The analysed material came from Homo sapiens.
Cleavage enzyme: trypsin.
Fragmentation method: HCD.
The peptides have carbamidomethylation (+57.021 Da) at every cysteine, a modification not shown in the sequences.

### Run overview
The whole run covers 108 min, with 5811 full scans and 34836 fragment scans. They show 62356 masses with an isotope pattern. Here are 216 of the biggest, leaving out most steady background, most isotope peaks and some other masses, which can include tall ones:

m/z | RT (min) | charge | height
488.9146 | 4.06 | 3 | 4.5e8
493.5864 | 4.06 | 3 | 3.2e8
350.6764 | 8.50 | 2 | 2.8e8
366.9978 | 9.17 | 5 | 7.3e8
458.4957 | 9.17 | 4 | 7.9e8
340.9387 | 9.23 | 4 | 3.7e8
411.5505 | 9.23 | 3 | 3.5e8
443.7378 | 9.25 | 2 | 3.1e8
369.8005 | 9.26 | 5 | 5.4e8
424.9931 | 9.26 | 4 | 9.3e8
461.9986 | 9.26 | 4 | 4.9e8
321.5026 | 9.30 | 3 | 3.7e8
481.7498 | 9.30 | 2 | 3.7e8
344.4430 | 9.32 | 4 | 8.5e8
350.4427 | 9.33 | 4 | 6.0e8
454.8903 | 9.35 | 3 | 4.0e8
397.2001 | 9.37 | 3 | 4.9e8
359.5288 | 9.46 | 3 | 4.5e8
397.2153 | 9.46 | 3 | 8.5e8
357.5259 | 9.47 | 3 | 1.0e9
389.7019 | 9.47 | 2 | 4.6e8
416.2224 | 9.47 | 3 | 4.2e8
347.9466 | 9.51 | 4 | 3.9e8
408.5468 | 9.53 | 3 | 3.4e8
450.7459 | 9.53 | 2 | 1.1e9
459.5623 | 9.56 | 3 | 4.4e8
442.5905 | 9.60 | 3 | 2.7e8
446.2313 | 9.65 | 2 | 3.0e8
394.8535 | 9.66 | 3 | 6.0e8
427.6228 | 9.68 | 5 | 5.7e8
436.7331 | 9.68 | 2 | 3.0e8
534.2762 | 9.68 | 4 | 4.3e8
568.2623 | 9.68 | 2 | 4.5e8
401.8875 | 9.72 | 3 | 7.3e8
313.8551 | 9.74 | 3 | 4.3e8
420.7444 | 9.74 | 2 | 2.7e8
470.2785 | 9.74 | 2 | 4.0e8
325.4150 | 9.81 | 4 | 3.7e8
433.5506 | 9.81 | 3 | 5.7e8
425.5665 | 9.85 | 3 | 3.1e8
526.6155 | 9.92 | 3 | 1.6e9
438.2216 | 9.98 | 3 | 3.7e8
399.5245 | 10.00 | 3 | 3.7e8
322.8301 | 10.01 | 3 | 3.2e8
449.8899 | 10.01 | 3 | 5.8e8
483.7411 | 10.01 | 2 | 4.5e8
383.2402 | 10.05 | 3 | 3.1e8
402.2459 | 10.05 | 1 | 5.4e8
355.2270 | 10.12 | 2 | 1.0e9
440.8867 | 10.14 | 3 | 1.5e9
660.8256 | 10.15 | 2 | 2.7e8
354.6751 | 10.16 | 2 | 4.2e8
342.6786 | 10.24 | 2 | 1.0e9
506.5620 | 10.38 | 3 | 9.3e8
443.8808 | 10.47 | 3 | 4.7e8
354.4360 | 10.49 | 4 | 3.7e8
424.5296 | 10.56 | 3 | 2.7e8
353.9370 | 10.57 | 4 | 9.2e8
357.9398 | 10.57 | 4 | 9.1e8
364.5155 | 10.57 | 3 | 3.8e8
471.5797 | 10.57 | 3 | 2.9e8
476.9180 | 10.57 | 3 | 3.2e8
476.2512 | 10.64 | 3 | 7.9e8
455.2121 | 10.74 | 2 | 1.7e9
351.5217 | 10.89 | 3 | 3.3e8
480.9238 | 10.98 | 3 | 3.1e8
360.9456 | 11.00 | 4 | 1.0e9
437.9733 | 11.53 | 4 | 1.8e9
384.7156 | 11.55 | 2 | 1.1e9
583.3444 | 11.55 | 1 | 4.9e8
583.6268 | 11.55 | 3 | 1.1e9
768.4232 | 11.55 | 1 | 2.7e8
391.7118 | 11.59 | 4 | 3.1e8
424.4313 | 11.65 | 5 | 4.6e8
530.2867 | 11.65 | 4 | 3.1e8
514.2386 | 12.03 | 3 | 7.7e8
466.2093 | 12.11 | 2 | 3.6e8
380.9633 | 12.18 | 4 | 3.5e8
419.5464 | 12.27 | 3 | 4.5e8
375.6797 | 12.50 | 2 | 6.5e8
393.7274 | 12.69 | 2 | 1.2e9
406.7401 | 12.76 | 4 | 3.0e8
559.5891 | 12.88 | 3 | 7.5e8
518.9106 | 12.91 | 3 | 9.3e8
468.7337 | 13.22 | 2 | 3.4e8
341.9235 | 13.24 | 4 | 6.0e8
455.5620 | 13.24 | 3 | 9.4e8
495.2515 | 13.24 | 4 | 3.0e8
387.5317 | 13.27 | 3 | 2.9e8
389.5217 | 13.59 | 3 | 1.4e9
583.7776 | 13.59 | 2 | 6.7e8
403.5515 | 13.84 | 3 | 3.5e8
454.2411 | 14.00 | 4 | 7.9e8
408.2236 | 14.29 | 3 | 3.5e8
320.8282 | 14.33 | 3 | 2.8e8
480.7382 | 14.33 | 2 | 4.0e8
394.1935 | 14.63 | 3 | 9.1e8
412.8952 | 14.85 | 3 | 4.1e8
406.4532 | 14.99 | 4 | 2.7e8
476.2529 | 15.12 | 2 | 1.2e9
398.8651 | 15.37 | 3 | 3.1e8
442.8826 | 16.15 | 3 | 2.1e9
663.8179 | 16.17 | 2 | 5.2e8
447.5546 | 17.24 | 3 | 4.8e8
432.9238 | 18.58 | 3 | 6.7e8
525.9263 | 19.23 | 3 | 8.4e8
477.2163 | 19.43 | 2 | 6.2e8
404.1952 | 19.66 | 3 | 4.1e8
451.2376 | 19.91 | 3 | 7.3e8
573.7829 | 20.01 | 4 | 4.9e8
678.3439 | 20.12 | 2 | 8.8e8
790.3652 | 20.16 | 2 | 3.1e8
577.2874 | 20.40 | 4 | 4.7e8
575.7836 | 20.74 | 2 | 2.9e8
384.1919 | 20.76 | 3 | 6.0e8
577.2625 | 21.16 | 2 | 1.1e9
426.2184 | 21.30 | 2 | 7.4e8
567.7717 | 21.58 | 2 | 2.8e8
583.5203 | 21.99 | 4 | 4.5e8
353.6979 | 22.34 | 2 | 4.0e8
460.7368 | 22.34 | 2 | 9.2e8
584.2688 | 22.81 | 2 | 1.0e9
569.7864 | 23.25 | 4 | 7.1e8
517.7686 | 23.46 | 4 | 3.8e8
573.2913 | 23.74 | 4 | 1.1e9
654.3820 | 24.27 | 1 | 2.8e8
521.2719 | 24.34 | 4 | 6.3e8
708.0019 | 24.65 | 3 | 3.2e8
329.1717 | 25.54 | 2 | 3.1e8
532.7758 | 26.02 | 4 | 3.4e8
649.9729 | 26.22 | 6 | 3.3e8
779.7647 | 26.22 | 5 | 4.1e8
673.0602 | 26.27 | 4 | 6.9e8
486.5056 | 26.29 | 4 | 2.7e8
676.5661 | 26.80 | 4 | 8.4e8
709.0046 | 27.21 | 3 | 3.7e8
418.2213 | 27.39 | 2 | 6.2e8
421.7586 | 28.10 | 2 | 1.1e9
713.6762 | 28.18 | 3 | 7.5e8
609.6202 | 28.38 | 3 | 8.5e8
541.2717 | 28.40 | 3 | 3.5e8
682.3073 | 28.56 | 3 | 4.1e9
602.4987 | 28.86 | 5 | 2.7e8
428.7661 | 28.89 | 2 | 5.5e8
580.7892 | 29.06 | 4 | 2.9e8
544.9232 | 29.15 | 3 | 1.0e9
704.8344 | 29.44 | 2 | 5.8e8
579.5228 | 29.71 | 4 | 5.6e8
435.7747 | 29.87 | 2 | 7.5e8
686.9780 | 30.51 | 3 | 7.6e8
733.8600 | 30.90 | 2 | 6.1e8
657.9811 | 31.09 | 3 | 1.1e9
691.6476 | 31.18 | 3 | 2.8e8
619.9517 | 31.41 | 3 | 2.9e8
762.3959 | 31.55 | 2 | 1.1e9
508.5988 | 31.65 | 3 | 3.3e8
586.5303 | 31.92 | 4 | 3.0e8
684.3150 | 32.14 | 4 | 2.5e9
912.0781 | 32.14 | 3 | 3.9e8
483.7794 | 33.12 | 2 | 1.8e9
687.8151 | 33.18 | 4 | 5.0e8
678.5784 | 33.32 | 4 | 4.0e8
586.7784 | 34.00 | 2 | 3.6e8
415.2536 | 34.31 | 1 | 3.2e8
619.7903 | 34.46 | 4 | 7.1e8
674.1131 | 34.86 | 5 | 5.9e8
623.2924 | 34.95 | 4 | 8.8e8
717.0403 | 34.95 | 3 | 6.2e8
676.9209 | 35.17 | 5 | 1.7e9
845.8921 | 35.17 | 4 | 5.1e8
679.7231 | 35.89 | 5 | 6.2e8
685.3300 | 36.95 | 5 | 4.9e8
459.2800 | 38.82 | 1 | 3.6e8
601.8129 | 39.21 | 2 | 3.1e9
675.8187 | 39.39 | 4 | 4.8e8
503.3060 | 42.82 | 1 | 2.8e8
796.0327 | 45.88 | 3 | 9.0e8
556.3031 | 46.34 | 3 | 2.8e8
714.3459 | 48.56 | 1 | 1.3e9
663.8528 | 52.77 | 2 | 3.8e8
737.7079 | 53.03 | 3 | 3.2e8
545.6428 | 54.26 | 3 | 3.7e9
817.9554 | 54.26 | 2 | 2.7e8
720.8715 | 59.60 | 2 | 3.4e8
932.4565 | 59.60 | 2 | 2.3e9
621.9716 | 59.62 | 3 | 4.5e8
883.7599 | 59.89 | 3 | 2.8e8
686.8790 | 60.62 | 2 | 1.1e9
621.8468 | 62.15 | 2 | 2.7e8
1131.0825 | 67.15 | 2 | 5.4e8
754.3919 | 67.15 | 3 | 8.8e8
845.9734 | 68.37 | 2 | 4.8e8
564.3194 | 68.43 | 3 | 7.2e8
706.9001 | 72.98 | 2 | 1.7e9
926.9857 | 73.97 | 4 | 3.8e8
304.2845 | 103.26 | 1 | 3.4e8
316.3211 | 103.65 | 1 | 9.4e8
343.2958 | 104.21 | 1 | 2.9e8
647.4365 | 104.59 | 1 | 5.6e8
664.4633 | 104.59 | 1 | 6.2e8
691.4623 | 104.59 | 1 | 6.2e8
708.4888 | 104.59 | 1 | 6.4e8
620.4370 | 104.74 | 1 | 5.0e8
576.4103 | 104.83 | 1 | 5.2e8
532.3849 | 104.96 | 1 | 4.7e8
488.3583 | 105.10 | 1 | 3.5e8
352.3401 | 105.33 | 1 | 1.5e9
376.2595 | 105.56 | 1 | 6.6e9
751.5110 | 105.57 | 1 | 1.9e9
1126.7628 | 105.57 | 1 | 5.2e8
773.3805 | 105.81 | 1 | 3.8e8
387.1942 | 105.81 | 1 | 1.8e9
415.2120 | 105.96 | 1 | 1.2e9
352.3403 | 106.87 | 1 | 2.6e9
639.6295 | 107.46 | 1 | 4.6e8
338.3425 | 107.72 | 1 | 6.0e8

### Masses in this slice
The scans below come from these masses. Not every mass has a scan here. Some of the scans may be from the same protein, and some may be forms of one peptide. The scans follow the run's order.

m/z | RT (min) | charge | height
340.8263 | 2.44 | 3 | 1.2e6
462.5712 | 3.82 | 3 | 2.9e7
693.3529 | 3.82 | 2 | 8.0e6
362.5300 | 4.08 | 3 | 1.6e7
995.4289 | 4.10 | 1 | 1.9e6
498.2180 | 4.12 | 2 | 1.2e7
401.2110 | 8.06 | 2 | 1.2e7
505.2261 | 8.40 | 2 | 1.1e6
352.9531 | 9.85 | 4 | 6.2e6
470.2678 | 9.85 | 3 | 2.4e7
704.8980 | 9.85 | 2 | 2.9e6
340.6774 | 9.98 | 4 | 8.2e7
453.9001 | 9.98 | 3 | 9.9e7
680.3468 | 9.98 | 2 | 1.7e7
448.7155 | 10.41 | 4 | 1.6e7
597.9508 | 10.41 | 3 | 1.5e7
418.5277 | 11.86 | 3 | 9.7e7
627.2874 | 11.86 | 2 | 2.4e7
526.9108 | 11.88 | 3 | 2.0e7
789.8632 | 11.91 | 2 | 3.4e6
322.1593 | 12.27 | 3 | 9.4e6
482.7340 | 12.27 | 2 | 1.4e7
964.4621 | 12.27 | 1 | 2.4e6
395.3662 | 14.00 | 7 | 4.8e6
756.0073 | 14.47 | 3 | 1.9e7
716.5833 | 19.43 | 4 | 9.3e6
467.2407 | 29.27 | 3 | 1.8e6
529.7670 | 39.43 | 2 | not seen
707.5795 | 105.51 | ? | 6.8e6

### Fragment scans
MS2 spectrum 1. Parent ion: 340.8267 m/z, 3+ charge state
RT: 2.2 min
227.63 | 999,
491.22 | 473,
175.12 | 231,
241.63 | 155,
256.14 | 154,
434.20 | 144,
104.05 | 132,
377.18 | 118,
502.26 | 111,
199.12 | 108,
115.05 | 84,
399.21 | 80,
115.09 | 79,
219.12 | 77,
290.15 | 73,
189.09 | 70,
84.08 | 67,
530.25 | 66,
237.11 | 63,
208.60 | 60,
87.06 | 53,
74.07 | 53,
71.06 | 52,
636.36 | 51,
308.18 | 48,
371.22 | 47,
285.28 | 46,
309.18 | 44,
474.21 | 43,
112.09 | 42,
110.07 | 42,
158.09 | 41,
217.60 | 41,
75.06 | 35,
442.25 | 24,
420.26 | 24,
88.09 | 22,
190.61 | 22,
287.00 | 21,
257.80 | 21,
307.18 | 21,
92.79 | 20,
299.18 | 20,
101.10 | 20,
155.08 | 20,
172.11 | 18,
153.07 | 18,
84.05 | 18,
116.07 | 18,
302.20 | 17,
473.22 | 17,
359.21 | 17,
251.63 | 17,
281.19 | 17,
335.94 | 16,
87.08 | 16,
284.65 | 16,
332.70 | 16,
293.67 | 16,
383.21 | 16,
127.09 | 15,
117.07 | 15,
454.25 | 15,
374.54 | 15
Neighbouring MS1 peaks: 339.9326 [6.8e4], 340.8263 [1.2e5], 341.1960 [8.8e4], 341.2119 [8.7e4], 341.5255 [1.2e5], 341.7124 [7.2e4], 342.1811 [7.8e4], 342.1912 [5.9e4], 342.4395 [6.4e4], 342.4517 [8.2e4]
Peak assignments:
  87.06 a_2
  104.05 imm. M
  112.09 imm. R-NH3
  115.05 b_2
  158.09 y_1-NH3
  175.12 y_1
  189.09 y_3^2
  208.60 y_4-H2O^2
  217.60 y_4^2
  237.11 y_5-H2O^2
  290.15 y_2
  371.22 a_5
  377.18 y_3
  399.21 b_5
  434.20 y_4
  473.22 y_5-H2O
  491.22 y_5
  502.26 a_6
  530.25 b_6
Peptide matches:
1. GGR[+14.0157]GGMGGSDR: 99%
From: RNA-binding protein FUS (FUS, P35637)

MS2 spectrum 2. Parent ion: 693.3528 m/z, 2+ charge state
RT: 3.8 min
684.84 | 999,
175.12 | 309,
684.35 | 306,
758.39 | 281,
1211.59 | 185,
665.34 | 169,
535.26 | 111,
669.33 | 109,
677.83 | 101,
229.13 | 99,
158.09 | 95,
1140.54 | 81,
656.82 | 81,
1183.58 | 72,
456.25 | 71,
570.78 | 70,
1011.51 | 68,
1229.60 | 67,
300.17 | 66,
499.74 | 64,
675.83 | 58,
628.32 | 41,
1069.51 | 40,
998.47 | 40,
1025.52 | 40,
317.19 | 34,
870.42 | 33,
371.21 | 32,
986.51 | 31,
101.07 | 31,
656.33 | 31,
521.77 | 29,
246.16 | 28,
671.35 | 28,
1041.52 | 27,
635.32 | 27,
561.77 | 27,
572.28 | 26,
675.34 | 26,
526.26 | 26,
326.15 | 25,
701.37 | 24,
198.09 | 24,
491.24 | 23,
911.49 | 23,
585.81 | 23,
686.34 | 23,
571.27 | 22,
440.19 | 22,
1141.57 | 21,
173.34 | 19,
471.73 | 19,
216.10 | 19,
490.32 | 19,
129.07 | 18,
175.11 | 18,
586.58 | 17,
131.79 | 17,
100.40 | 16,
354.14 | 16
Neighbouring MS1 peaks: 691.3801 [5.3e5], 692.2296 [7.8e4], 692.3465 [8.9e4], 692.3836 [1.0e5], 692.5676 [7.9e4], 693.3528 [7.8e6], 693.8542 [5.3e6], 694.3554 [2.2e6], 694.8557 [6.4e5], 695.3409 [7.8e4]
Peak assignments:
  101.07 a_2
  129.07 b_2
  158.09 y_1-NH3
  175.12 y_1
  198.09 b_3-H2O
  216.10 b_3
  229.13 y_2-NH3
  246.16 y_2
  300.17 y_3-NH3
  317.19 y_3
  326.15 b_4-H2O
  371.21 y_4-NH3
  440.19 b_6-H2O
  456.25 y_10-NH3^2
  491.24 b_12-NH3^2
  499.74 b_12^2
  521.77 y_12^2
  526.26 b_13-H2O^2
  535.26 b_13^2
  561.77 b_14-H2O^2
  570.78 b_14^2
  585.81 y_13^2
  628.32 b_7
  684.35 p-H2O^2
  684.84 p-NH3^2
  701.37 y_8
  758.39 y_9
  870.42 b_11
  911.49 y_10-NH3
  998.47 b_12
  1025.52 y_12-NH3
  1041.52 a_13
  1069.51 b_13
  1140.54 b_14
  1211.59 b_15
Peptide matches:
1. AGSQGGR[+14.0157]GGGAQAAAR: 99%
From: THO complex subunit 4 (ALYREF, Q86V81)

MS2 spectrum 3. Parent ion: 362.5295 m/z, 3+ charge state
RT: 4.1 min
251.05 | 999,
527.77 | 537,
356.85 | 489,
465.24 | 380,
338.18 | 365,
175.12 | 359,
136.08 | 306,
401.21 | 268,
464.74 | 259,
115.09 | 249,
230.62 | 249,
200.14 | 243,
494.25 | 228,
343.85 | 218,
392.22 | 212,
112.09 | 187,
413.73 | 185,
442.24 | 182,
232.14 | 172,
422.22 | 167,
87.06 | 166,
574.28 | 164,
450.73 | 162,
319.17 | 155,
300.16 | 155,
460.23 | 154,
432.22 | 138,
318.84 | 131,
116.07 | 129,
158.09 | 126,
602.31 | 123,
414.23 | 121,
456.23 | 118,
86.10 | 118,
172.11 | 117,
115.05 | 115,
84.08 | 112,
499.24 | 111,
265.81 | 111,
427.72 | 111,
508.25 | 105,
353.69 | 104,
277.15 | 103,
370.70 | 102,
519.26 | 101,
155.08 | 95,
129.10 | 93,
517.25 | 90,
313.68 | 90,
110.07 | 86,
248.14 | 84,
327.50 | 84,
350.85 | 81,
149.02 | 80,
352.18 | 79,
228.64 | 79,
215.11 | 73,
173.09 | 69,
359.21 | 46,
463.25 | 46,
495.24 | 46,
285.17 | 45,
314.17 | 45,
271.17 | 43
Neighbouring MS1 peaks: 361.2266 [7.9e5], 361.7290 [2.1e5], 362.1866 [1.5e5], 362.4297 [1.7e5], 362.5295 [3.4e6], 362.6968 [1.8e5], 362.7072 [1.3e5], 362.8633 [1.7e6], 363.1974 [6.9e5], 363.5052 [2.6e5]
Peak assignments:
  87.06 a_2
  112.09 imm. R-NH3
  115.05 b_2
  158.09 y_1-NH3
  175.12 y_1
  215.11 y_2-NH3
  230.62 y_4^2
  232.14 y_2
  248.14 b_5-NH3^2
  285.17 b_3
  313.68 b_7^2
  353.69 b_8-NH3^2
  356.85 p-NH3^3
  401.21 y_8^2
  427.72 b_9^2
  456.23 b_10^2
  460.23 y_4
  517.25 y_5
  574.28 y_6
Peptide matches:
1. GGR[+14.0157]GR[+14.0157]GGPMGR: 90%
From: RNA-binding protein FUS (FUS, P35637)

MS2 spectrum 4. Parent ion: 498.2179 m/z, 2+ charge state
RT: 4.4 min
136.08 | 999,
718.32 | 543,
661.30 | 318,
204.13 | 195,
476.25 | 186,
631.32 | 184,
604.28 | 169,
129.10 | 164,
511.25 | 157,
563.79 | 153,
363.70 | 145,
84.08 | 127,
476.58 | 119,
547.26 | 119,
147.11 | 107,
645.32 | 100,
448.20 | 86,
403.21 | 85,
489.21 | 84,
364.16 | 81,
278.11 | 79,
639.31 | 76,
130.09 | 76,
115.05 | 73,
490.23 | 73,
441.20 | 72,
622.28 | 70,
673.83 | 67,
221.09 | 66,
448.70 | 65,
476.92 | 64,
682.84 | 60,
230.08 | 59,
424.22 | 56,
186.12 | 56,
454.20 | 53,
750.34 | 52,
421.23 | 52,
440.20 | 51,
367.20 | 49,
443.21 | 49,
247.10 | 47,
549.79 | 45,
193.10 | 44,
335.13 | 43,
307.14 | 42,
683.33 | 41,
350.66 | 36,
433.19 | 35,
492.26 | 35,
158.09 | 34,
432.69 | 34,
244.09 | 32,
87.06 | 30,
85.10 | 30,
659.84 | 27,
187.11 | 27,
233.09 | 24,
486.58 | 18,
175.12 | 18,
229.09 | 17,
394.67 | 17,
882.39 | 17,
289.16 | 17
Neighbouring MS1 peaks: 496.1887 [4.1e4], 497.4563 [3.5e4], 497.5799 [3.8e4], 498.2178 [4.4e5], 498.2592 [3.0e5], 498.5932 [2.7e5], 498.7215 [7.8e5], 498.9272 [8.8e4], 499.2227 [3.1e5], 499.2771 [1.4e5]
Peak assignments:
  87.06 a_2
  115.05 b_2
  136.08 imm. Y
  158.09 y_1-NH3
  175.12 y_1
  193.10 internal GY-CO
  221.09 internal GY
  229.09 internal GGGG
  278.11 b_3
  289.16 y_3
  307.14 a_4
  335.13 b_4
  350.66 y_10-H2O^2
  403.21 y_5
  432.69 y_11-NH3^2
  433.19 y_11-NH3^2 isotope
  441.20 y_11^2
  489.21 p-H2O^2
  490.23 y_6
  547.26 y_7
  604.28 y_8
  661.30 y_9
  718.32 y_10
Peptide matches:
1. GGYGGGGSGGGGR: 99%
From: RNA-binding protein FUS (FUS, P35637)
Another precursor seems to contribute: GGDQQSGYGK, charge 2, m/z 498.72; its peaks: y_1 147.11, y_2 204.13, b_3 230.08, y_3 367.20, y_5 511.25, y_6 639.31, y_8 882.39

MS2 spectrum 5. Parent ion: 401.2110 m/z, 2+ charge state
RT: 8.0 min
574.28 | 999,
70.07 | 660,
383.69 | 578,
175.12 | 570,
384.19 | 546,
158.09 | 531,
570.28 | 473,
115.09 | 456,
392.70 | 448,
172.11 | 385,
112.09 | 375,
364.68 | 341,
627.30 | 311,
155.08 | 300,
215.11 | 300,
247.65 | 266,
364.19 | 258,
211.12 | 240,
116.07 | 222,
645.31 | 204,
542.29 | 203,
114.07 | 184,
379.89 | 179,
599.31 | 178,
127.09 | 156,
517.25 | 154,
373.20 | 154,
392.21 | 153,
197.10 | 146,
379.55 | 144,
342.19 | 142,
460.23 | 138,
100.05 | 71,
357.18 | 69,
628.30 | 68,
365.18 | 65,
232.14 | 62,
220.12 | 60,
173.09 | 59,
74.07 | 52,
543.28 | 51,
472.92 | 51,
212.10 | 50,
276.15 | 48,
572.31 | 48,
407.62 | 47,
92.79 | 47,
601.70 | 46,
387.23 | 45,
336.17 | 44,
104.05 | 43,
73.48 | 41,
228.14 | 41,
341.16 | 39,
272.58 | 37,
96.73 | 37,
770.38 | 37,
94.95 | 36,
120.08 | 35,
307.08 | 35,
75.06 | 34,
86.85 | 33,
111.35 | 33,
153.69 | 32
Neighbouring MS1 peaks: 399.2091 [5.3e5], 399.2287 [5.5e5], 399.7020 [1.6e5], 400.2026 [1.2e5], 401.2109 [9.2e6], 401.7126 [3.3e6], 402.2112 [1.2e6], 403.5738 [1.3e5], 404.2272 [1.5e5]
Against scan 3, this peptide measures about 284.16 Da lighter. Shared peaks include that scan's y_1, y_2, y_4, y_5 and y_6.
Peak assignments:
  70.07 imm. P
  104.05 imm. M
  112.09 imm. R-NH3
  127.09 internal GP-CO
  155.08 internal GP
  158.09 y_1-NH3
  175.12 y_1
  211.12 b_2-NH3
  212.10 internal GGP
  215.11 y_2-NH3
  220.12 b_5^2
  228.14 b_2
  232.14 y_2
  342.19 b_4
  364.19 y_7-NH3^2
  392.21 p-H2O^2
  392.70 p-NH3^2
  460.23 y_4
  517.25 y_5
  542.29 a_6
  570.28 b_6
  574.28 y_6
  599.31 a_7
  627.30 b_7
Peptide matches:
1. GR[+14.0157]GGPMGR: 99%
From: RNA-binding protein FUS (FUS, P35637)

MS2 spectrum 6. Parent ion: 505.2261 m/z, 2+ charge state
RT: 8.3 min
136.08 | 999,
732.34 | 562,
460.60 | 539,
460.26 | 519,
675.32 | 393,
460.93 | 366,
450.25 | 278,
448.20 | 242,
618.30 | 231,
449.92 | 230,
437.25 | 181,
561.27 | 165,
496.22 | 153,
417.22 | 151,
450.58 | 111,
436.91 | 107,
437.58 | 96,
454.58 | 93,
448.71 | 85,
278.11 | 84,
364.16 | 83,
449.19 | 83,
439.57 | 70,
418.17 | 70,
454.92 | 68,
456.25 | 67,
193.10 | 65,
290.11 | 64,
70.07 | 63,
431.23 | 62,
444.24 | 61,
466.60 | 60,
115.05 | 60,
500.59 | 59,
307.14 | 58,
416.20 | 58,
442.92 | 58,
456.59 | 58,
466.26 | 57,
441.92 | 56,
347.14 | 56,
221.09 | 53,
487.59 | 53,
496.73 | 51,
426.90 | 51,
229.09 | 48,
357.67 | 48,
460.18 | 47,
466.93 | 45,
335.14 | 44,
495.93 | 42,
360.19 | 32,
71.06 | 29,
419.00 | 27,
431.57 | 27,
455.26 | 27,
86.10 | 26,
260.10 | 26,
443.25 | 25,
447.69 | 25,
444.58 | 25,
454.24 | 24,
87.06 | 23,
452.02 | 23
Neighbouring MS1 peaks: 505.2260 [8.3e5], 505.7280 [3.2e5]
Relative to scan 4, this peptide measures about 14.02 Da heavier. The peaks in common include that scan's b_2, b_3 and b_4. Shifted by that mass: that scan's y_5 to 417.22, y_7 to 561.27, y_8 to 618.30, y_9 to 675.32, y_10 to 732.34.
Peak assignments:
  87.06 a_2
  115.05 b_2
  136.08 imm. Y
  193.10 internal GY-CO
  221.09 internal GY
  229.09 internal GGGG
  260.10 b_3-H2O
  278.11 b_3
  307.14 a_4
  335.14 b_4
  357.67 y_10-H2O^2
  417.22 y_5
  496.22 p-H2O^2
  561.27 y_7
  618.30 y_8
  675.32 y_9
  732.34 y_10
Peptide matches:
1. GGYGGGGSGGGGR[+14.0157]: 99%
From: RNA-binding protein FUS (FUS, P35637)

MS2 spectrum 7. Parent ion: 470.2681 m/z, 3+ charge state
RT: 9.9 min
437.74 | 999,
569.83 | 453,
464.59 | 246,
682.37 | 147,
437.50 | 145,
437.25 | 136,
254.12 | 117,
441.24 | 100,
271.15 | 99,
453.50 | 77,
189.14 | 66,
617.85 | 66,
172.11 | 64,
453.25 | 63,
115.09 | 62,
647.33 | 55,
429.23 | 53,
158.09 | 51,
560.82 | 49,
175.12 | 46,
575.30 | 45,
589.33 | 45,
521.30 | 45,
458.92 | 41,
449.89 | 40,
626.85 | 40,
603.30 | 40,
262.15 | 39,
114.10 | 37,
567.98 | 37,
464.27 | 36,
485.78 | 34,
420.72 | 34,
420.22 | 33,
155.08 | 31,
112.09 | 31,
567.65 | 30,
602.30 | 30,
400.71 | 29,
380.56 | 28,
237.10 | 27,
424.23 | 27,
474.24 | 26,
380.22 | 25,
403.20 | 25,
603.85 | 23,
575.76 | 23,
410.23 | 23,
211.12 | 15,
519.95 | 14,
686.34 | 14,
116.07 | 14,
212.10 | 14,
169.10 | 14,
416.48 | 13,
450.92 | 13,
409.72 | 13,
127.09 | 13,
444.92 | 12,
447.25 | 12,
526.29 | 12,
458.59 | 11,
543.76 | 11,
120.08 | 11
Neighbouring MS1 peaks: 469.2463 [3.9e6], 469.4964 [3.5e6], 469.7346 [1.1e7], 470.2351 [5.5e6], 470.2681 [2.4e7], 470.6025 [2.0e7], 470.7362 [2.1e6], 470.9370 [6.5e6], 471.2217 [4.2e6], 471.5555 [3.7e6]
Peak assignments:
  112.09 imm. R-NH3
  158.09 y_1-NH3
  175.12 y_1
  211.12 b_4-H2O^2
  254.12 b_2-NH3
  271.15 b_2
  380.22 y_13^3
  380.56 y_13^3 isotope
  403.20 y_5
  464.27 p-H2O^3
  464.59 p-NH3^3
  474.24 y_6
  485.78 y_11^2
  521.30 y_12^2
  560.82 b_12^2
  569.83 y_13^2
  589.33 b_13^2
  602.30 y_8
  617.85 b_14^2
Peptide matches:
1. NRPAIAR[+28.0313]GAAGGGGR: 85%
From: THO complex subunit 4 (ALYREF, Q86V81)

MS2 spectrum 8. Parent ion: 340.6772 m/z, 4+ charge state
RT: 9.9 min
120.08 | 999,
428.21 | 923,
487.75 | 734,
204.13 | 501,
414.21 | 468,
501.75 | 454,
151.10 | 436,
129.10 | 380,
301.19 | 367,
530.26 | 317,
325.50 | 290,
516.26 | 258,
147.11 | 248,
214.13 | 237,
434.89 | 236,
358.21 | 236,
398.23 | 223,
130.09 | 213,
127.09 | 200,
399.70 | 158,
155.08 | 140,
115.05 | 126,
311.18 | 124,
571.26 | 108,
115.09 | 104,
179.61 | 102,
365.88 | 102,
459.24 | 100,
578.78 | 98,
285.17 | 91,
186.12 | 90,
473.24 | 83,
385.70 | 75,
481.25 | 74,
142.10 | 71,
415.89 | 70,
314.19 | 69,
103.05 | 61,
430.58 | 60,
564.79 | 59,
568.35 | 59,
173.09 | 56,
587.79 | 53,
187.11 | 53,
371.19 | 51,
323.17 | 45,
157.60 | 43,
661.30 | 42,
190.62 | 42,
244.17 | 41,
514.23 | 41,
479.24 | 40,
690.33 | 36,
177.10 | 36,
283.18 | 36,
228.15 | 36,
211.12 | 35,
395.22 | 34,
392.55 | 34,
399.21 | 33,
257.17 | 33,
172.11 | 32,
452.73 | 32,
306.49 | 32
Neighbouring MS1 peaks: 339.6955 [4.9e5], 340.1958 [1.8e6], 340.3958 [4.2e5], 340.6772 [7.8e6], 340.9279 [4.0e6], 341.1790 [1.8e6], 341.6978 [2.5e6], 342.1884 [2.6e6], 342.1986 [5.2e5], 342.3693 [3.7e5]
Peak assignments:
  115.05 b_2
  120.08 imm. F
  127.09 internal GP-CO
  129.10 y_1-H2O
  130.09 y_1-NH3
  147.11 y_1
  151.10 y_3^2
  155.08 internal GP
  179.61 y_4^2
  186.12 y_2-H2O
  187.11 y_2-NH3
  204.13 y_2
  228.15 internal GR[+14.0157]
  257.17 a_3
  283.18 y_3-H2O
  285.17 b_3
  301.19 y_3
  358.21 y_4
  371.19 b_8^2
  395.22 y_8^2
  399.21 b_5
  399.70 b_9^2
  415.89 y_13^3
  428.21 b_10^2
  434.89 y_14^3
  452.73 y_9^2
  481.25 y_10^2
  501.75 b_11^2
  530.26 b_12^2
  571.26 b_7
  578.78 b_13^2
Peptide matches:
1. GGR[+14.0157]GGGDR[+14.0157]GGFGPGK: 85%
From: RNA-binding protein FUS (FUS, P35637)

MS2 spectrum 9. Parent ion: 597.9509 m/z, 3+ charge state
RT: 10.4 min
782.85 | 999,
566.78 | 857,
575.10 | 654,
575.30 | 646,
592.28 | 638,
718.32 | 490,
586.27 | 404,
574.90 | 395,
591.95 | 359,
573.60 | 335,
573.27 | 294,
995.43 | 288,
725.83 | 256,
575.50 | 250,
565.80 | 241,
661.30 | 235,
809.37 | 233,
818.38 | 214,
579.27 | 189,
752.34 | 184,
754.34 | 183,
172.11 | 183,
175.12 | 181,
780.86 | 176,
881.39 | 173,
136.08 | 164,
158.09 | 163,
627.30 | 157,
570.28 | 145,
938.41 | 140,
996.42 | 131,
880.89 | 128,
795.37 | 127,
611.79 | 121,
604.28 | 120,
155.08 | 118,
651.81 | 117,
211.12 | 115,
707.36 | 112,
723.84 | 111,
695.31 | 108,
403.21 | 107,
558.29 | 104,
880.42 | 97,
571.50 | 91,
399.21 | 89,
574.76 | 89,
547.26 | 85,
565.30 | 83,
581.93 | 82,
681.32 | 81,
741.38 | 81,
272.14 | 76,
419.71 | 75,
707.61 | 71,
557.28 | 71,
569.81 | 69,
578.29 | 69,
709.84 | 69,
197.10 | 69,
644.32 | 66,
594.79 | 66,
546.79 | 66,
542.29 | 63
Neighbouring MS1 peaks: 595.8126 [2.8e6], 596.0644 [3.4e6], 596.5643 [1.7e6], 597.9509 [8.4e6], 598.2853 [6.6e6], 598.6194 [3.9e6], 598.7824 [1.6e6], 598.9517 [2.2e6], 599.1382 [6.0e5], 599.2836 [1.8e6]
Compared with scan 5, this peptide measures about 990.42 Da heavier. Recurring here: scan 5's b_6, b_7 and y_1.
Peak assignments:
  136.08 imm. Y
  155.08 internal GP
  158.09 y_1-NH3
  175.12 y_1
  211.12 b_2-NH3
  272.14 y_3-NH3
  399.21 b_8^2
  403.21 y_5
  547.26 y_7
  570.28 b_6
  574.76 y_14-NH3^2
  586.27 y_8-H2O
  591.95 p-H2O^3
  592.28 p-NH3^3
  594.79 b_13^2
  604.28 y_8
  611.79 y_15^2
  627.30 b_7
  651.81 b_15^2
  661.30 y_9
  695.31 b_16^2
  718.32 y_10
  723.84 b_17^2
  725.83 y_17^2
  752.34 b_18^2
  754.34 y_18^2
  780.86 b_19^2
  782.85 y_19^2
  809.37 b_20^2
  881.39 y_11
  938.41 y_12
  995.43 y_13
Peptide matches:
1. GR[+14.0157]GGPMGR[+14.0157]GGYGGGGSGGGGR: 90%
From: RNA-binding protein FUS (FUS, P35637)

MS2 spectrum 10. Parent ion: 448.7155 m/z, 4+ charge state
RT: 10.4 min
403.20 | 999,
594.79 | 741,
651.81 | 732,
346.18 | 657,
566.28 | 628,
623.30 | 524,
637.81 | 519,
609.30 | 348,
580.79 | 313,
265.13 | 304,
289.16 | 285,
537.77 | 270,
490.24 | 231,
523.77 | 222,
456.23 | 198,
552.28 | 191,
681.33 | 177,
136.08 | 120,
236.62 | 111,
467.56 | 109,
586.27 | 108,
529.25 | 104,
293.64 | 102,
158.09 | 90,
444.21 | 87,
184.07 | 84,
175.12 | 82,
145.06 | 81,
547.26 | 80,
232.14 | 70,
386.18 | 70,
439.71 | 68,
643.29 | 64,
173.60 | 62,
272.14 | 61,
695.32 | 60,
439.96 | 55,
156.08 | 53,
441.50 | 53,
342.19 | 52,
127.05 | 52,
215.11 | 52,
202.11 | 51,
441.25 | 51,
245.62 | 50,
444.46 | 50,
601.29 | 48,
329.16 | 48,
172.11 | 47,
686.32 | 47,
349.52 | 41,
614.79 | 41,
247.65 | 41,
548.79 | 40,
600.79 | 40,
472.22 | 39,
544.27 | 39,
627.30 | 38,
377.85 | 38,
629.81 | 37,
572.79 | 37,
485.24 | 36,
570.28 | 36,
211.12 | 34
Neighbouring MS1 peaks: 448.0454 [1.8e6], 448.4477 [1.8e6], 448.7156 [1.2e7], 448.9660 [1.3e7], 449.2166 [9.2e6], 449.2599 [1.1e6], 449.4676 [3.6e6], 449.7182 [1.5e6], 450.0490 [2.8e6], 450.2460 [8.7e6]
Same neutral mass as scan 9, at another charge and at about the same time. Shared peaks include scan 9's b_6, b_7, b_13^2, b_15^2, b_16^2, y_1, y_5 and y_7.
Peak assignments:
  127.05 internal GS-H2O
  136.08 imm. Y
  145.06 internal GS
  158.09 y_1-NH3
  173.60 y_4^2
  175.12 y_1
  202.11 y_5^2
  211.12 b_2-NH3
  215.11 y_2-NH3
  232.14 y_2
  236.62 y_6-H2O^2
  245.62 y_6^2
  265.13 y_7-H2O^2
  272.14 y_3-NH3
  289.16 y_3
  293.64 y_8-H2O^2
  329.16 y_4-NH3
  342.19 b_4
  346.18 y_4
  377.85 b_12^3
  386.18 y_5-NH3
  403.20 y_5
  444.21 p-H2O^4
  444.46 p-NH3^4
  456.23 b_10^2
  472.22 y_6-H2O
  490.24 y_6
  529.25 y_7-H2O
  537.77 b_11^2
  547.26 y_7
  566.28 b_12^2
  570.28 b_6
  586.27 y_8-H2O
  594.79 b_13^2
  614.79 b_14-NH3^2
  623.30 b_14^2
  627.30 b_7
  643.29 y_9-H2O
  651.81 b_15^2
  686.32 b_16-H2O^2
  695.32 b_16^2
Peptide matches:
1. GR[+14.0157]GGPMGR[+14.0157]GGYGGGGSGGGGR: 85%
From: RNA-binding protein FUS (FUS, P35637)

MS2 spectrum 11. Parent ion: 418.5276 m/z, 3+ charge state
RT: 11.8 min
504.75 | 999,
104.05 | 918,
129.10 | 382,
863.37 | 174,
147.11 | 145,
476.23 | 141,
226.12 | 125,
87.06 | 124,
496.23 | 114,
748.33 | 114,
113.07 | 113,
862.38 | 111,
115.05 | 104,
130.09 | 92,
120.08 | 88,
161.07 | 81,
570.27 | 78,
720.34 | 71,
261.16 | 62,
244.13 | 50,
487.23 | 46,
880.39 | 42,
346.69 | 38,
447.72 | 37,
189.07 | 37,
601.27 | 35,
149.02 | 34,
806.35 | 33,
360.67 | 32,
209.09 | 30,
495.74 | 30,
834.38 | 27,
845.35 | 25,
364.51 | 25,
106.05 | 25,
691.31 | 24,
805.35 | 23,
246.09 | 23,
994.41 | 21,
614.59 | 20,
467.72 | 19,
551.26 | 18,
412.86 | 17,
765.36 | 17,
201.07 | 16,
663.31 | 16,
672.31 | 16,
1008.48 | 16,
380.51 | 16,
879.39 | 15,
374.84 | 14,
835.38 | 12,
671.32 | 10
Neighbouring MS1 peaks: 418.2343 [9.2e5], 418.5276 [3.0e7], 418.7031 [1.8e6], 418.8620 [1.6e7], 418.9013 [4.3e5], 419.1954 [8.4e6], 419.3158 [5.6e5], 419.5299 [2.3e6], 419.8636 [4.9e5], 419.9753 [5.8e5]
Peak assignments:
  87.06 a_2
  104.05 imm. M
  115.05 b_2
  120.08 imm. F
  129.10 y_1-H2O
  130.09 y_1-NH3
  147.11 y_1
  161.07 internal GM-CO
  189.07 internal GM
  244.13 y_2-NH3
  246.09 b_3
  261.16 y_2
  346.69 y_6^2
  380.51 y_11^3
  447.72 y_8^2
  467.72 y_9-NH3^2
  476.23 y_9^2
  495.74 y_10-H2O^2
  496.23 y_10-NH3^2
  504.75 y_10^2
  570.27 y_11^2
  1008.48 y_10
Peptide matches:
1. GGMGGSDR[+14.0157]GGFNK: 99%
From: RNA-binding protein FUS (FUS, P35637)

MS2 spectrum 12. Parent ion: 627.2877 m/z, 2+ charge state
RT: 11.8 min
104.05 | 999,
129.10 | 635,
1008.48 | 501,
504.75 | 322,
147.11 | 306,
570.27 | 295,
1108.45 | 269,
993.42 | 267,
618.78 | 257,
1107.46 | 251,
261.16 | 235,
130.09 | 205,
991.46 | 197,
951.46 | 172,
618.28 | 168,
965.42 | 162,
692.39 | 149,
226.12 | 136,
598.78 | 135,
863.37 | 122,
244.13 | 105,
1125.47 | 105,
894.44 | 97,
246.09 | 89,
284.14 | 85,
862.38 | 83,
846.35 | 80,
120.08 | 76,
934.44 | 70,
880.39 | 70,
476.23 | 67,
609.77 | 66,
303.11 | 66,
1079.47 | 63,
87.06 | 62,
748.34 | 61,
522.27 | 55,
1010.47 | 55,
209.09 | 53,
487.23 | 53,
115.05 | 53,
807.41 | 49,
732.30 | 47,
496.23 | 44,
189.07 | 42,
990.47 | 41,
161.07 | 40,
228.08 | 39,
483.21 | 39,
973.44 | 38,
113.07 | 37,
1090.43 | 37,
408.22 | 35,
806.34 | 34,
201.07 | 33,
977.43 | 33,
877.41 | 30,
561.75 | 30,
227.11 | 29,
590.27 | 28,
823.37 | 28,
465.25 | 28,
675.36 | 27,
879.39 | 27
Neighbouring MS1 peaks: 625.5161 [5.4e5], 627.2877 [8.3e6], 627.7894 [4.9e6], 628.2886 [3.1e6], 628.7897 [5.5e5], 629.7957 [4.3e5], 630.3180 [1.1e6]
The same neutral mass as scan 11, at another charge and at about the same time. The peaks in common include that scan's b_2, b_3, y_1, y_2, y_9^2, y_10, y_10^2 and y_11^2.
Peak assignments:
  87.06 a_2
  104.05 imm. M
  115.05 b_2
  120.08 imm. F
  129.10 y_1-H2O
  130.09 y_1-NH3
  147.11 y_1
  161.07 internal GM-CO
  189.07 internal GM
  228.08 b_3-H2O
  244.13 y_2-NH3
  246.09 b_3
  261.16 y_2
  303.11 b_4
  408.22 y_3
  465.25 y_4
  476.23 y_9^2
  496.23 y_10-NH3^2
  504.75 y_10^2
  522.27 y_5
  561.75 y_11-NH3^2
  570.27 y_11^2
  590.27 y_12-NH3^2
  598.78 y_12^2
  618.28 p-H2O^2
  618.78 p-NH3^2
  675.36 y_6-NH3
  692.39 y_6
  732.30 b_8
  807.41 y_7
  846.35 b_10
  877.41 y_8-NH3
  894.44 y_8
  934.44 y_9-NH3
  951.46 y_9
  965.42 a_11
  990.47 y_10-H2O
  991.46 y_10-NH3
  993.42 b_11
  1008.48 y_10
  1079.47 a_12
  1090.43 b_12-NH3
  1107.46 b_12
Peptide matches:
1. GGMGGSDR[+14.0157]GGFNK: 99%
From: RNA-binding protein FUS (FUS, P35637)

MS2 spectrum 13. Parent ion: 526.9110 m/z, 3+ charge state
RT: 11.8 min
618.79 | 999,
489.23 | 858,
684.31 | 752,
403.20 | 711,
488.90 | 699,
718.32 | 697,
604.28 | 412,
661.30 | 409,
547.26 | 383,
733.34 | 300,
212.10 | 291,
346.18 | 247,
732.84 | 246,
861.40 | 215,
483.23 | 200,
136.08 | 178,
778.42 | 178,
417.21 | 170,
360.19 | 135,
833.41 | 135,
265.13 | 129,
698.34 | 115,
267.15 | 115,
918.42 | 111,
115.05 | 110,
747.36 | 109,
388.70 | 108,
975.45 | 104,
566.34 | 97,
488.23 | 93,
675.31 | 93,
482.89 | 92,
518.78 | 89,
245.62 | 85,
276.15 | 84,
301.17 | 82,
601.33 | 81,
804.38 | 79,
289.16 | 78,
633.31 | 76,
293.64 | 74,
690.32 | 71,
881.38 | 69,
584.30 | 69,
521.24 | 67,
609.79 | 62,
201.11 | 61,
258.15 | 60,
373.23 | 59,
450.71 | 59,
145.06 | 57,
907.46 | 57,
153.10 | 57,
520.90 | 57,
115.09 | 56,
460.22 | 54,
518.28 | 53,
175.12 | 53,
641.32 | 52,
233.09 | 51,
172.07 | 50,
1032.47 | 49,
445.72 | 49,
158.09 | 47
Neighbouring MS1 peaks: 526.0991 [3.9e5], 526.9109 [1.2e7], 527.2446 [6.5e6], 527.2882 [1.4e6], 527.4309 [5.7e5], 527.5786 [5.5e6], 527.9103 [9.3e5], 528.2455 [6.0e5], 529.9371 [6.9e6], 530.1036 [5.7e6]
Against scan 4, the neutral mass is about 583.29 Da heavier. Shared peaks include that scan's b_2, y_1, y_3, y_5, y_7, y_8, y_9 and y_10. Moved by the same mass, divided by the ion's charge: scan 4's b_3 to 861.40 (b_9 here), b_4 to 918.42 (b_10 here), y_11^2 to 732.84 (y_17^2 here).
Peak assignments:
  115.05 b_2
  136.08 imm. Y
  145.06 internal GS
  158.09 y_1-NH3
  172.07 internal GGG
  175.12 y_1
  212.10 b_3
  245.62 y_6^2
  265.13 y_7-H2O^2
  289.16 y_3
  293.64 y_8-H2O^2
  346.18 y_4
  403.20 y_5
  450.71 b_10-H2O^2
  488.23 b_11^2
  488.90 y_17^3
  489.23 y_17^3 isotope
  520.90 p-H2O^3
  521.24 p-NH3^3
  547.26 y_7
  584.30 b_6
  604.28 y_8
  609.79 y_15-H2O^2
  618.79 y_15^2
  641.32 b_7
  661.30 y_9
  675.31 y_16-H2O^2
  684.31 y_16^2
  698.34 b_8
  718.32 y_10
  732.84 y_17^2
  733.34 y_17^2 isotope
  833.41 a_9
  861.40 b_9
  881.38 y_11
  918.42 b_10
  975.45 b_11
  1032.47 b_12
Peptide matches:
1. GGPMGR[+28.0313]GGYGGGGSGGGGR: 85%
From: RNA-binding protein FUS (FUS, P35637)

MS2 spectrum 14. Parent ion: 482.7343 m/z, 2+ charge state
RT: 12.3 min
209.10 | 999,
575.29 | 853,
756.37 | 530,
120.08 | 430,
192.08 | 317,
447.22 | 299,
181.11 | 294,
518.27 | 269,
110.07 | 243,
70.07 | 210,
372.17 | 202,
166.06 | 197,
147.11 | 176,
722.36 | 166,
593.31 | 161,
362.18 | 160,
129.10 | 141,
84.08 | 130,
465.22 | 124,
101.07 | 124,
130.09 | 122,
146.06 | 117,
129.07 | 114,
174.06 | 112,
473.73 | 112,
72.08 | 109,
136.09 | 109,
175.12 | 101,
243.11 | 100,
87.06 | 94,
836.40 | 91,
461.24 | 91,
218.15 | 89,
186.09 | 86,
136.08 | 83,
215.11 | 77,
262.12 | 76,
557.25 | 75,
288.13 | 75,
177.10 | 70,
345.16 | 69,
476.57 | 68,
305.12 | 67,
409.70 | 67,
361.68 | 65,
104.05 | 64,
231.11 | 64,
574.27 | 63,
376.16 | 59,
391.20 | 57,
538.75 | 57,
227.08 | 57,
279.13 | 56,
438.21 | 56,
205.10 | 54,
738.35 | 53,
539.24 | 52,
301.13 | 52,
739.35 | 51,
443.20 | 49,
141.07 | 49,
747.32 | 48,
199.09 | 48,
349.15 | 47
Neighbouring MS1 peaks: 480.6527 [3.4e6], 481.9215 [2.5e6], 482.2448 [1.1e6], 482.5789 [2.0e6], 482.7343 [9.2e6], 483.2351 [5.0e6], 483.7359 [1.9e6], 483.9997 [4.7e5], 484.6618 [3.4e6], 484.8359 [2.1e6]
Peak assignments:
  101.07 a_2
  120.08 imm. F
  129.07 b_2
  186.09 b_3
  215.11 a_4
  243.11 b_4
  262.12 internal GGF
  361.68 y_8^2
  372.17 b_5-H2O
  409.70 y_10-H2O^2
  461.24 y_5
  473.73 p-H2O^2
  518.27 y_6
  575.29 y_7
  722.36 y_8
  836.40 y_10
Peptide matches:
1. GAGGFGGGGGTR[+14.0157]: 99%
From: THO complex subunit 4 (ALYREF, Q86V81)

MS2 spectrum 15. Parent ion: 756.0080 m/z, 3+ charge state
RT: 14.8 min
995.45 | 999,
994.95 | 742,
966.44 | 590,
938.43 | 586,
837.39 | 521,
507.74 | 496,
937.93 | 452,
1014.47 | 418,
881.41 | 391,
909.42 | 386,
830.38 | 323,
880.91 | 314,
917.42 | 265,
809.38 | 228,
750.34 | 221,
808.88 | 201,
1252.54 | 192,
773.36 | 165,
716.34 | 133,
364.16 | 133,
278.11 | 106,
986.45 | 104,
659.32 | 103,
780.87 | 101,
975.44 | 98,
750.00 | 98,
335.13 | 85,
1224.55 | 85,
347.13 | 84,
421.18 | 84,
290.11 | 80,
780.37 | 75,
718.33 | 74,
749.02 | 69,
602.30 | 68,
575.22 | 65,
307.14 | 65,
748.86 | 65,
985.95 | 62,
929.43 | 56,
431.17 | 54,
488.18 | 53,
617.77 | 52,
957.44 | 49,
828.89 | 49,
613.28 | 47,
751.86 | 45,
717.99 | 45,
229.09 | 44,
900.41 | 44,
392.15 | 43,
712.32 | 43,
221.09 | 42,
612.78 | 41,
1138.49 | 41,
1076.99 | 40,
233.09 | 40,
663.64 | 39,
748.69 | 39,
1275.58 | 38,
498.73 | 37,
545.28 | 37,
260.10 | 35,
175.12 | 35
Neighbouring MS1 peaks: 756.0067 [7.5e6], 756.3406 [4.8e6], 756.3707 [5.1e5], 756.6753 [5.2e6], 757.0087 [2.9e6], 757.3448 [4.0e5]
Relative to scan 4, the neutral mass is about 1270.58 Da heavier. The peaks in common include that scan's b_3, b_4 and y_1.
Peak assignments:
  175.12 y_1
  221.09 internal GY
  229.09 internal GGGG
  260.10 b_3-H2O
  278.11 b_3
  307.14 a_4
  335.13 b_4
  364.16 a_5
  392.15 b_5
  431.17 b_6-H2O
  488.18 b_7-H2O
  498.73 y_12-H2O^2
  507.74 y_12^2
  545.28 y_5
  575.22 b_8-H2O
  602.30 y_6
  617.77 b_16-H2O^2
  659.32 y_7
  663.64 y_25^3
  716.34 y_8
  717.99 y_26^3
  718.33 y_26^3 isotope
  750.00 p-H2O^3
  750.34 p-NH3^3
  751.86 y_17^2
  773.36 y_9
  780.37 y_18^2
  780.87 y_18^2 isotope
  808.88 y_19^2
  809.38 y_19^2 isotope
  828.89 y_20-NH3^2
  830.38 y_10
  837.39 y_20^2
  880.91 y_21^2
  881.41 y_21^2 isotope
  900.41 y_22-H2O^2
  909.42 y_22^2
  917.42 y_11
  929.43 y_23-NH3^2
  937.93 y_23^2
  938.43 y_23^2 isotope
  957.44 y_24-H2O^2
  966.44 y_24^2
  985.95 y_25-H2O^2
  986.45 y_25-NH3^2
  994.95 y_25^2
  995.45 y_25^2 isotope
  1014.47 y_12
  1224.55 a_16
  1252.54 b_16
  1275.58 y_15
Peptide matches:
1. GGYGGGGSGGGGR[+14.0157]GGFPSGGGGGGGQQR: 99%
From: RNA-binding protein FUS (FUS, P35637)

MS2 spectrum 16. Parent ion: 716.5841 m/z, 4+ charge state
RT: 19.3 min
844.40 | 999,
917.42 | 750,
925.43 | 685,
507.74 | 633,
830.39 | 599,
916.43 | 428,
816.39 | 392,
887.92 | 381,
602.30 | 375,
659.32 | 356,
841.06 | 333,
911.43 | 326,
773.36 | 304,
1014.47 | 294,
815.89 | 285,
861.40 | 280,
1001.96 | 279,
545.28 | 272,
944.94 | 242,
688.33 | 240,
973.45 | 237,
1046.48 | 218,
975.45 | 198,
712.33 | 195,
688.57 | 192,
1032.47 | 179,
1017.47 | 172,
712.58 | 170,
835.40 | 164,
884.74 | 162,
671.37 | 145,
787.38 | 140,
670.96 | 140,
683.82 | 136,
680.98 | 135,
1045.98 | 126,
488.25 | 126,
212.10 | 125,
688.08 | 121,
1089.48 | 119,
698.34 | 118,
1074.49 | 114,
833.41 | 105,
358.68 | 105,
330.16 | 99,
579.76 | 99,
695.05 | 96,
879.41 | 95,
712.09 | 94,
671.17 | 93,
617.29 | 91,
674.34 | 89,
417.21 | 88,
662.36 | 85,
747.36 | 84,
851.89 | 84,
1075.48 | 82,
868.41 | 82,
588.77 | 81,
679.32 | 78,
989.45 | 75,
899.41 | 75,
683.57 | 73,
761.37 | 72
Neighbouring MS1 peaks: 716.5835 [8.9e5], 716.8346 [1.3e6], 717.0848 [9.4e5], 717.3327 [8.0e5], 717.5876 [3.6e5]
Relative to scan 13, the neutral mass is about 1284.60 Da heavier. The peaks in common include that scan's b_3, b_8, b_9, b_11 and b_12. Shifted by that mass, divided by the ion's charge: scan 13's y_6^2 to 887.92 (y_21^2 here).
Peak assignments:
  212.10 b_3
  330.16 y_7^2
  358.68 y_8^2
  488.25 y_4
  507.74 y_12^2
  545.28 y_5
  579.76 b_14-H2O^2
  588.77 b_14^2
  602.30 y_6
  617.29 b_22^3
  659.32 y_7
  688.08 y_32^4
  688.33 y_32^4 isotope
  688.57 y_32^4 2nd isotope
  698.34 b_8
  773.36 y_9
  787.38 y_18^2
  815.89 y_19^2
  816.39 y_19^2 isotope
  830.39 y_10
  833.41 a_9
  835.40 y_20-H2O^2
  841.06 y_30^3
  844.40 y_20^2
  851.89 b_21^2
  861.40 b_9
  879.41 y_21-NH3^2
  884.74 y_31^3
  887.92 y_21^2
  899.41 y_11-H2O
  916.43 y_22^2
  917.42 y_11
  925.43 b_22^2
  944.94 y_23^2
  973.45 y_24^2
  975.45 b_11
  1001.96 y_25^2
  1014.47 y_12
  1017.47 b_24^2
  1032.47 b_12
  1045.98 b_25^2
  1046.48 b_25^2 isotope
  1074.49 b_26^2
  1089.48 b_13
Peptide matches:
1. GGPMGR[+28.0313]GGYGGGGSGGGGR[+28.0313]GGFPSGGGGGGGQQR: 80%
From: RNA-binding protein FUS (FUS, P35637), if the peptide is right

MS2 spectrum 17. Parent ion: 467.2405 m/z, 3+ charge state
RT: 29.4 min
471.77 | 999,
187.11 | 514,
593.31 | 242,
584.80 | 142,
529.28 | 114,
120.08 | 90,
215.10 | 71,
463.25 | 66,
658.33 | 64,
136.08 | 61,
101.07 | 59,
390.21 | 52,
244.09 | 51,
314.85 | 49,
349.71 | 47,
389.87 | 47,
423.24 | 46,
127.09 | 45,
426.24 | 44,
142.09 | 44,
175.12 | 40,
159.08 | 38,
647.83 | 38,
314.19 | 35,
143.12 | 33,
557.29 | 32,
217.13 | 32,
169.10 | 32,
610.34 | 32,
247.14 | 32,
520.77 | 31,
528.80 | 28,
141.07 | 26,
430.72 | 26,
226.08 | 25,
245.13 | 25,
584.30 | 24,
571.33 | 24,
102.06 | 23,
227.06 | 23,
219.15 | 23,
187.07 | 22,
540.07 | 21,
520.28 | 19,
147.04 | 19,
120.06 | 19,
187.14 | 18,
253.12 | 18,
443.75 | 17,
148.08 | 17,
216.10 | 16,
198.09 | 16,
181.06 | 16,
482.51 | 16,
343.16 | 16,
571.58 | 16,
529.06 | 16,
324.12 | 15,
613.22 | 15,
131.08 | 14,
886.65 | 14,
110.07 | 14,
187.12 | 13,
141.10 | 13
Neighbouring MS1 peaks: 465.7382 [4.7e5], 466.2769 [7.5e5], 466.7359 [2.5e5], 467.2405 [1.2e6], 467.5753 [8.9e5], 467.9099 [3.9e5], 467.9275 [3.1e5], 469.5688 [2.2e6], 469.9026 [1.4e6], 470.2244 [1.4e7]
Peak assignments:
  101.07 imm. Q
  120.08 imm. F
  141.10 internal AP-CO
  169.10 internal AP
  175.12 y_1
  187.11 a_2
  215.10 b_2
  216.10 internal QD-CO
  217.13 internal PF-CO
  244.09 internal QD
  245.13 internal PF
  314.19 y_5^2
  343.16 b_3
  349.71 y_6^2
  423.24 y_7^2
  463.25 y_8-NH3^2
  471.77 y_8^2
  520.28 y_9-H2O^2
  520.77 b_9^2
  529.28 y_9^2
  584.30 y_10-H2O^2
  584.80 y_10-NH3^2
  593.31 y_10^2
  610.34 y_5-NH3
Peptide matches:
1. DVQDPFAPR[+14.0157]GQR: 99%
From: Transcription elongation factor A protein-like 3 (TCEAL3, Q969E4) (or a close relative)

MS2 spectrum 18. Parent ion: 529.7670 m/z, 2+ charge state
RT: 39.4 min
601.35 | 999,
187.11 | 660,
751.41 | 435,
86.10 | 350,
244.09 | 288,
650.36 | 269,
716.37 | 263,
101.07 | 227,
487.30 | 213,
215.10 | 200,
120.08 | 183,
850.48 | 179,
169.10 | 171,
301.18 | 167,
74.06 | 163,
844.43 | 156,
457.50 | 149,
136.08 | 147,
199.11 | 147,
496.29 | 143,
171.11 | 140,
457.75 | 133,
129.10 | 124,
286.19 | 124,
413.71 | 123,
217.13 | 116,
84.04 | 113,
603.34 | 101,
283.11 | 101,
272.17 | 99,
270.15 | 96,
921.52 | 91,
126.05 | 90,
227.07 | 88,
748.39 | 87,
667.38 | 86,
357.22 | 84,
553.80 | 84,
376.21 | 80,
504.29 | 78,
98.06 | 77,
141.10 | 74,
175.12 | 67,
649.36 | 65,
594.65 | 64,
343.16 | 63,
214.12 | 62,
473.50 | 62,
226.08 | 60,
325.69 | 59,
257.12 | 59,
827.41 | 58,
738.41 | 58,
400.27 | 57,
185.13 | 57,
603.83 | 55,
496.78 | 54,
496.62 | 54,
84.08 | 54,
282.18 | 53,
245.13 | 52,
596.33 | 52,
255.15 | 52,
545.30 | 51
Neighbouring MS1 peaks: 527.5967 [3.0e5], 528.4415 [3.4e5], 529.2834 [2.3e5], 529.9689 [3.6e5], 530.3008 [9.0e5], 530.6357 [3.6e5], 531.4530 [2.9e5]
Compared with scan 17, this peptide measures about 341.18 Da lighter. The peaks in common include that scan's b_2 and b_3. Shifted by that mass, divided by the ion's charge: that scan's y_8^2 to 301.18 (y_5^2 here).
Peak assignments:
  84.04 imm. Q-NH3
  101.07 imm. Q
  120.08 imm. F
  187.11 a_2
  215.10 b_2
  286.19 y_2
  301.18 y_5^2
  343.16 b_3
  357.22 y_3
  413.71 y_7-H2O^2
  504.29 y_4
  601.35 y_5
  716.37 y_6
  827.41 y_7-NH3
  844.43 y_7
Peptide matches:
1. DVQDPFAPR[+14.0157]: 99%
From: Transcription elongation factor A protein-like 3 (TCEAL3, Q969E4) (or a close relative)

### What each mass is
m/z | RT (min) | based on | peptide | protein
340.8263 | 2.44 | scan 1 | GGR[+14.0157]GGMGGSDR | FUS
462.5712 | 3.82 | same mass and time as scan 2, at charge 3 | AGSQGGR[+14.0157]GGGAQAAAR | ALYREF
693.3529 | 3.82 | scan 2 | AGSQGGR[+14.0157]GGGAQAAAR | ALYREF
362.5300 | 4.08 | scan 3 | GGR[+14.0157]GR[+14.0157]GGPMGR | FUS
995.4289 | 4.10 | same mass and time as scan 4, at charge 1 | GGYGGGGSGGGGR | FUS
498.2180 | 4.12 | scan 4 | GGYGGGGSGGGGR | FUS
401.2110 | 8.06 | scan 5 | GR[+14.0157]GGPMGR | FUS
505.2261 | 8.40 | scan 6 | GGYGGGGSGGGGR[+14.0157] | FUS
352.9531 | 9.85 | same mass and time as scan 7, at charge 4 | NRPAIAR[+28.0313]GAAGGGGR | ALYREF
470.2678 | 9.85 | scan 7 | NRPAIAR[+28.0313]GAAGGGGR | ALYREF
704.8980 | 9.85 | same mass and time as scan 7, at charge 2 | NRPAIAR[+28.0313]GAAGGGGR | ALYREF
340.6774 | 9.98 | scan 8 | GGR[+14.0157]GGGDR[+14.0157]GGFGPGK | FUS
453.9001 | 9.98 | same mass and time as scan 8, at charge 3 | GGR[+14.0157]GGGDR[+14.0157]GGFGPGK | FUS
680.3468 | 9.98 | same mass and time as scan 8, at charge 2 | GGR[+14.0157]GGGDR[+14.0157]GGFGPGK | FUS
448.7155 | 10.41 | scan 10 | GR[+14.0157]GGPMGR[+14.0157]GGYGGGGSGGGGR | FUS
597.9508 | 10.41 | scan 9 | GR[+14.0157]GGPMGR[+14.0157]GGYGGGGSGGGGR | FUS
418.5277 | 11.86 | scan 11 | GGMGGSDR[+14.0157]GGFNK | FUS
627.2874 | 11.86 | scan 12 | GGMGGSDR[+14.0157]GGFNK | FUS
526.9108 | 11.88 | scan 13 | GGPMGR[+28.0313]GGYGGGGSGGGGR | FUS
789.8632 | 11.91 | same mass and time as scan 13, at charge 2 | GGPMGR[+28.0313]GGYGGGGSGGGGR | FUS
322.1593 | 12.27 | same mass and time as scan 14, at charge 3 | GAGGFGGGGGTR[+14.0157] | ALYREF
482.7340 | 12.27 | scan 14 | GAGGFGGGGGTR[+14.0157] | ALYREF
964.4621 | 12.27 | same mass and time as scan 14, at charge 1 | GAGGFGGGGGTR[+14.0157] | ALYREF
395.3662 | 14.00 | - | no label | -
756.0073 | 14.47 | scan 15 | GGYGGGGSGGGGR[+14.0157]GGFPSGGGGGGGQQR | FUS
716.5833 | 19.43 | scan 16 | GGPMGR[+28.0313]GGYGGGGSGGGGR[+28.0313]GGFPSGGGGGGGQQR (uncertain) | FUS, if the peptide is right
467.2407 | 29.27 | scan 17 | DVQDPFAPR[+14.0157]GQR | TCEAL3 (or a close relative)
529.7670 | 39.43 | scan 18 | DVQDPFAPR[+14.0157] | TCEAL3 (or a close relative)
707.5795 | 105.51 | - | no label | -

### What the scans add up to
- Scans 1, 3, 4, 5, 6, 8, 9, 10, 11, 12, 13 and 15: 9 peptides of RNA-binding protein FUS (FUS, P35637). These scans cover residues 249-264, 384-422 and 496-510 of its 526 residues. Scan 16 may belong here too.
- Scans 2, 7 and 14: 3 peptides of THO complex subunit 4 (ALYREF, Q86V81). These scans cover residues 32-47, 57-71 and 205-216 of its 257 residues.
- Scans 17 and 18: 2 peptides of Transcription elongation factor A protein-like 3 (TCEAL3, Q969E4). These scans cover residues 168-179 of its 200 residues. Each could also come from a close relative.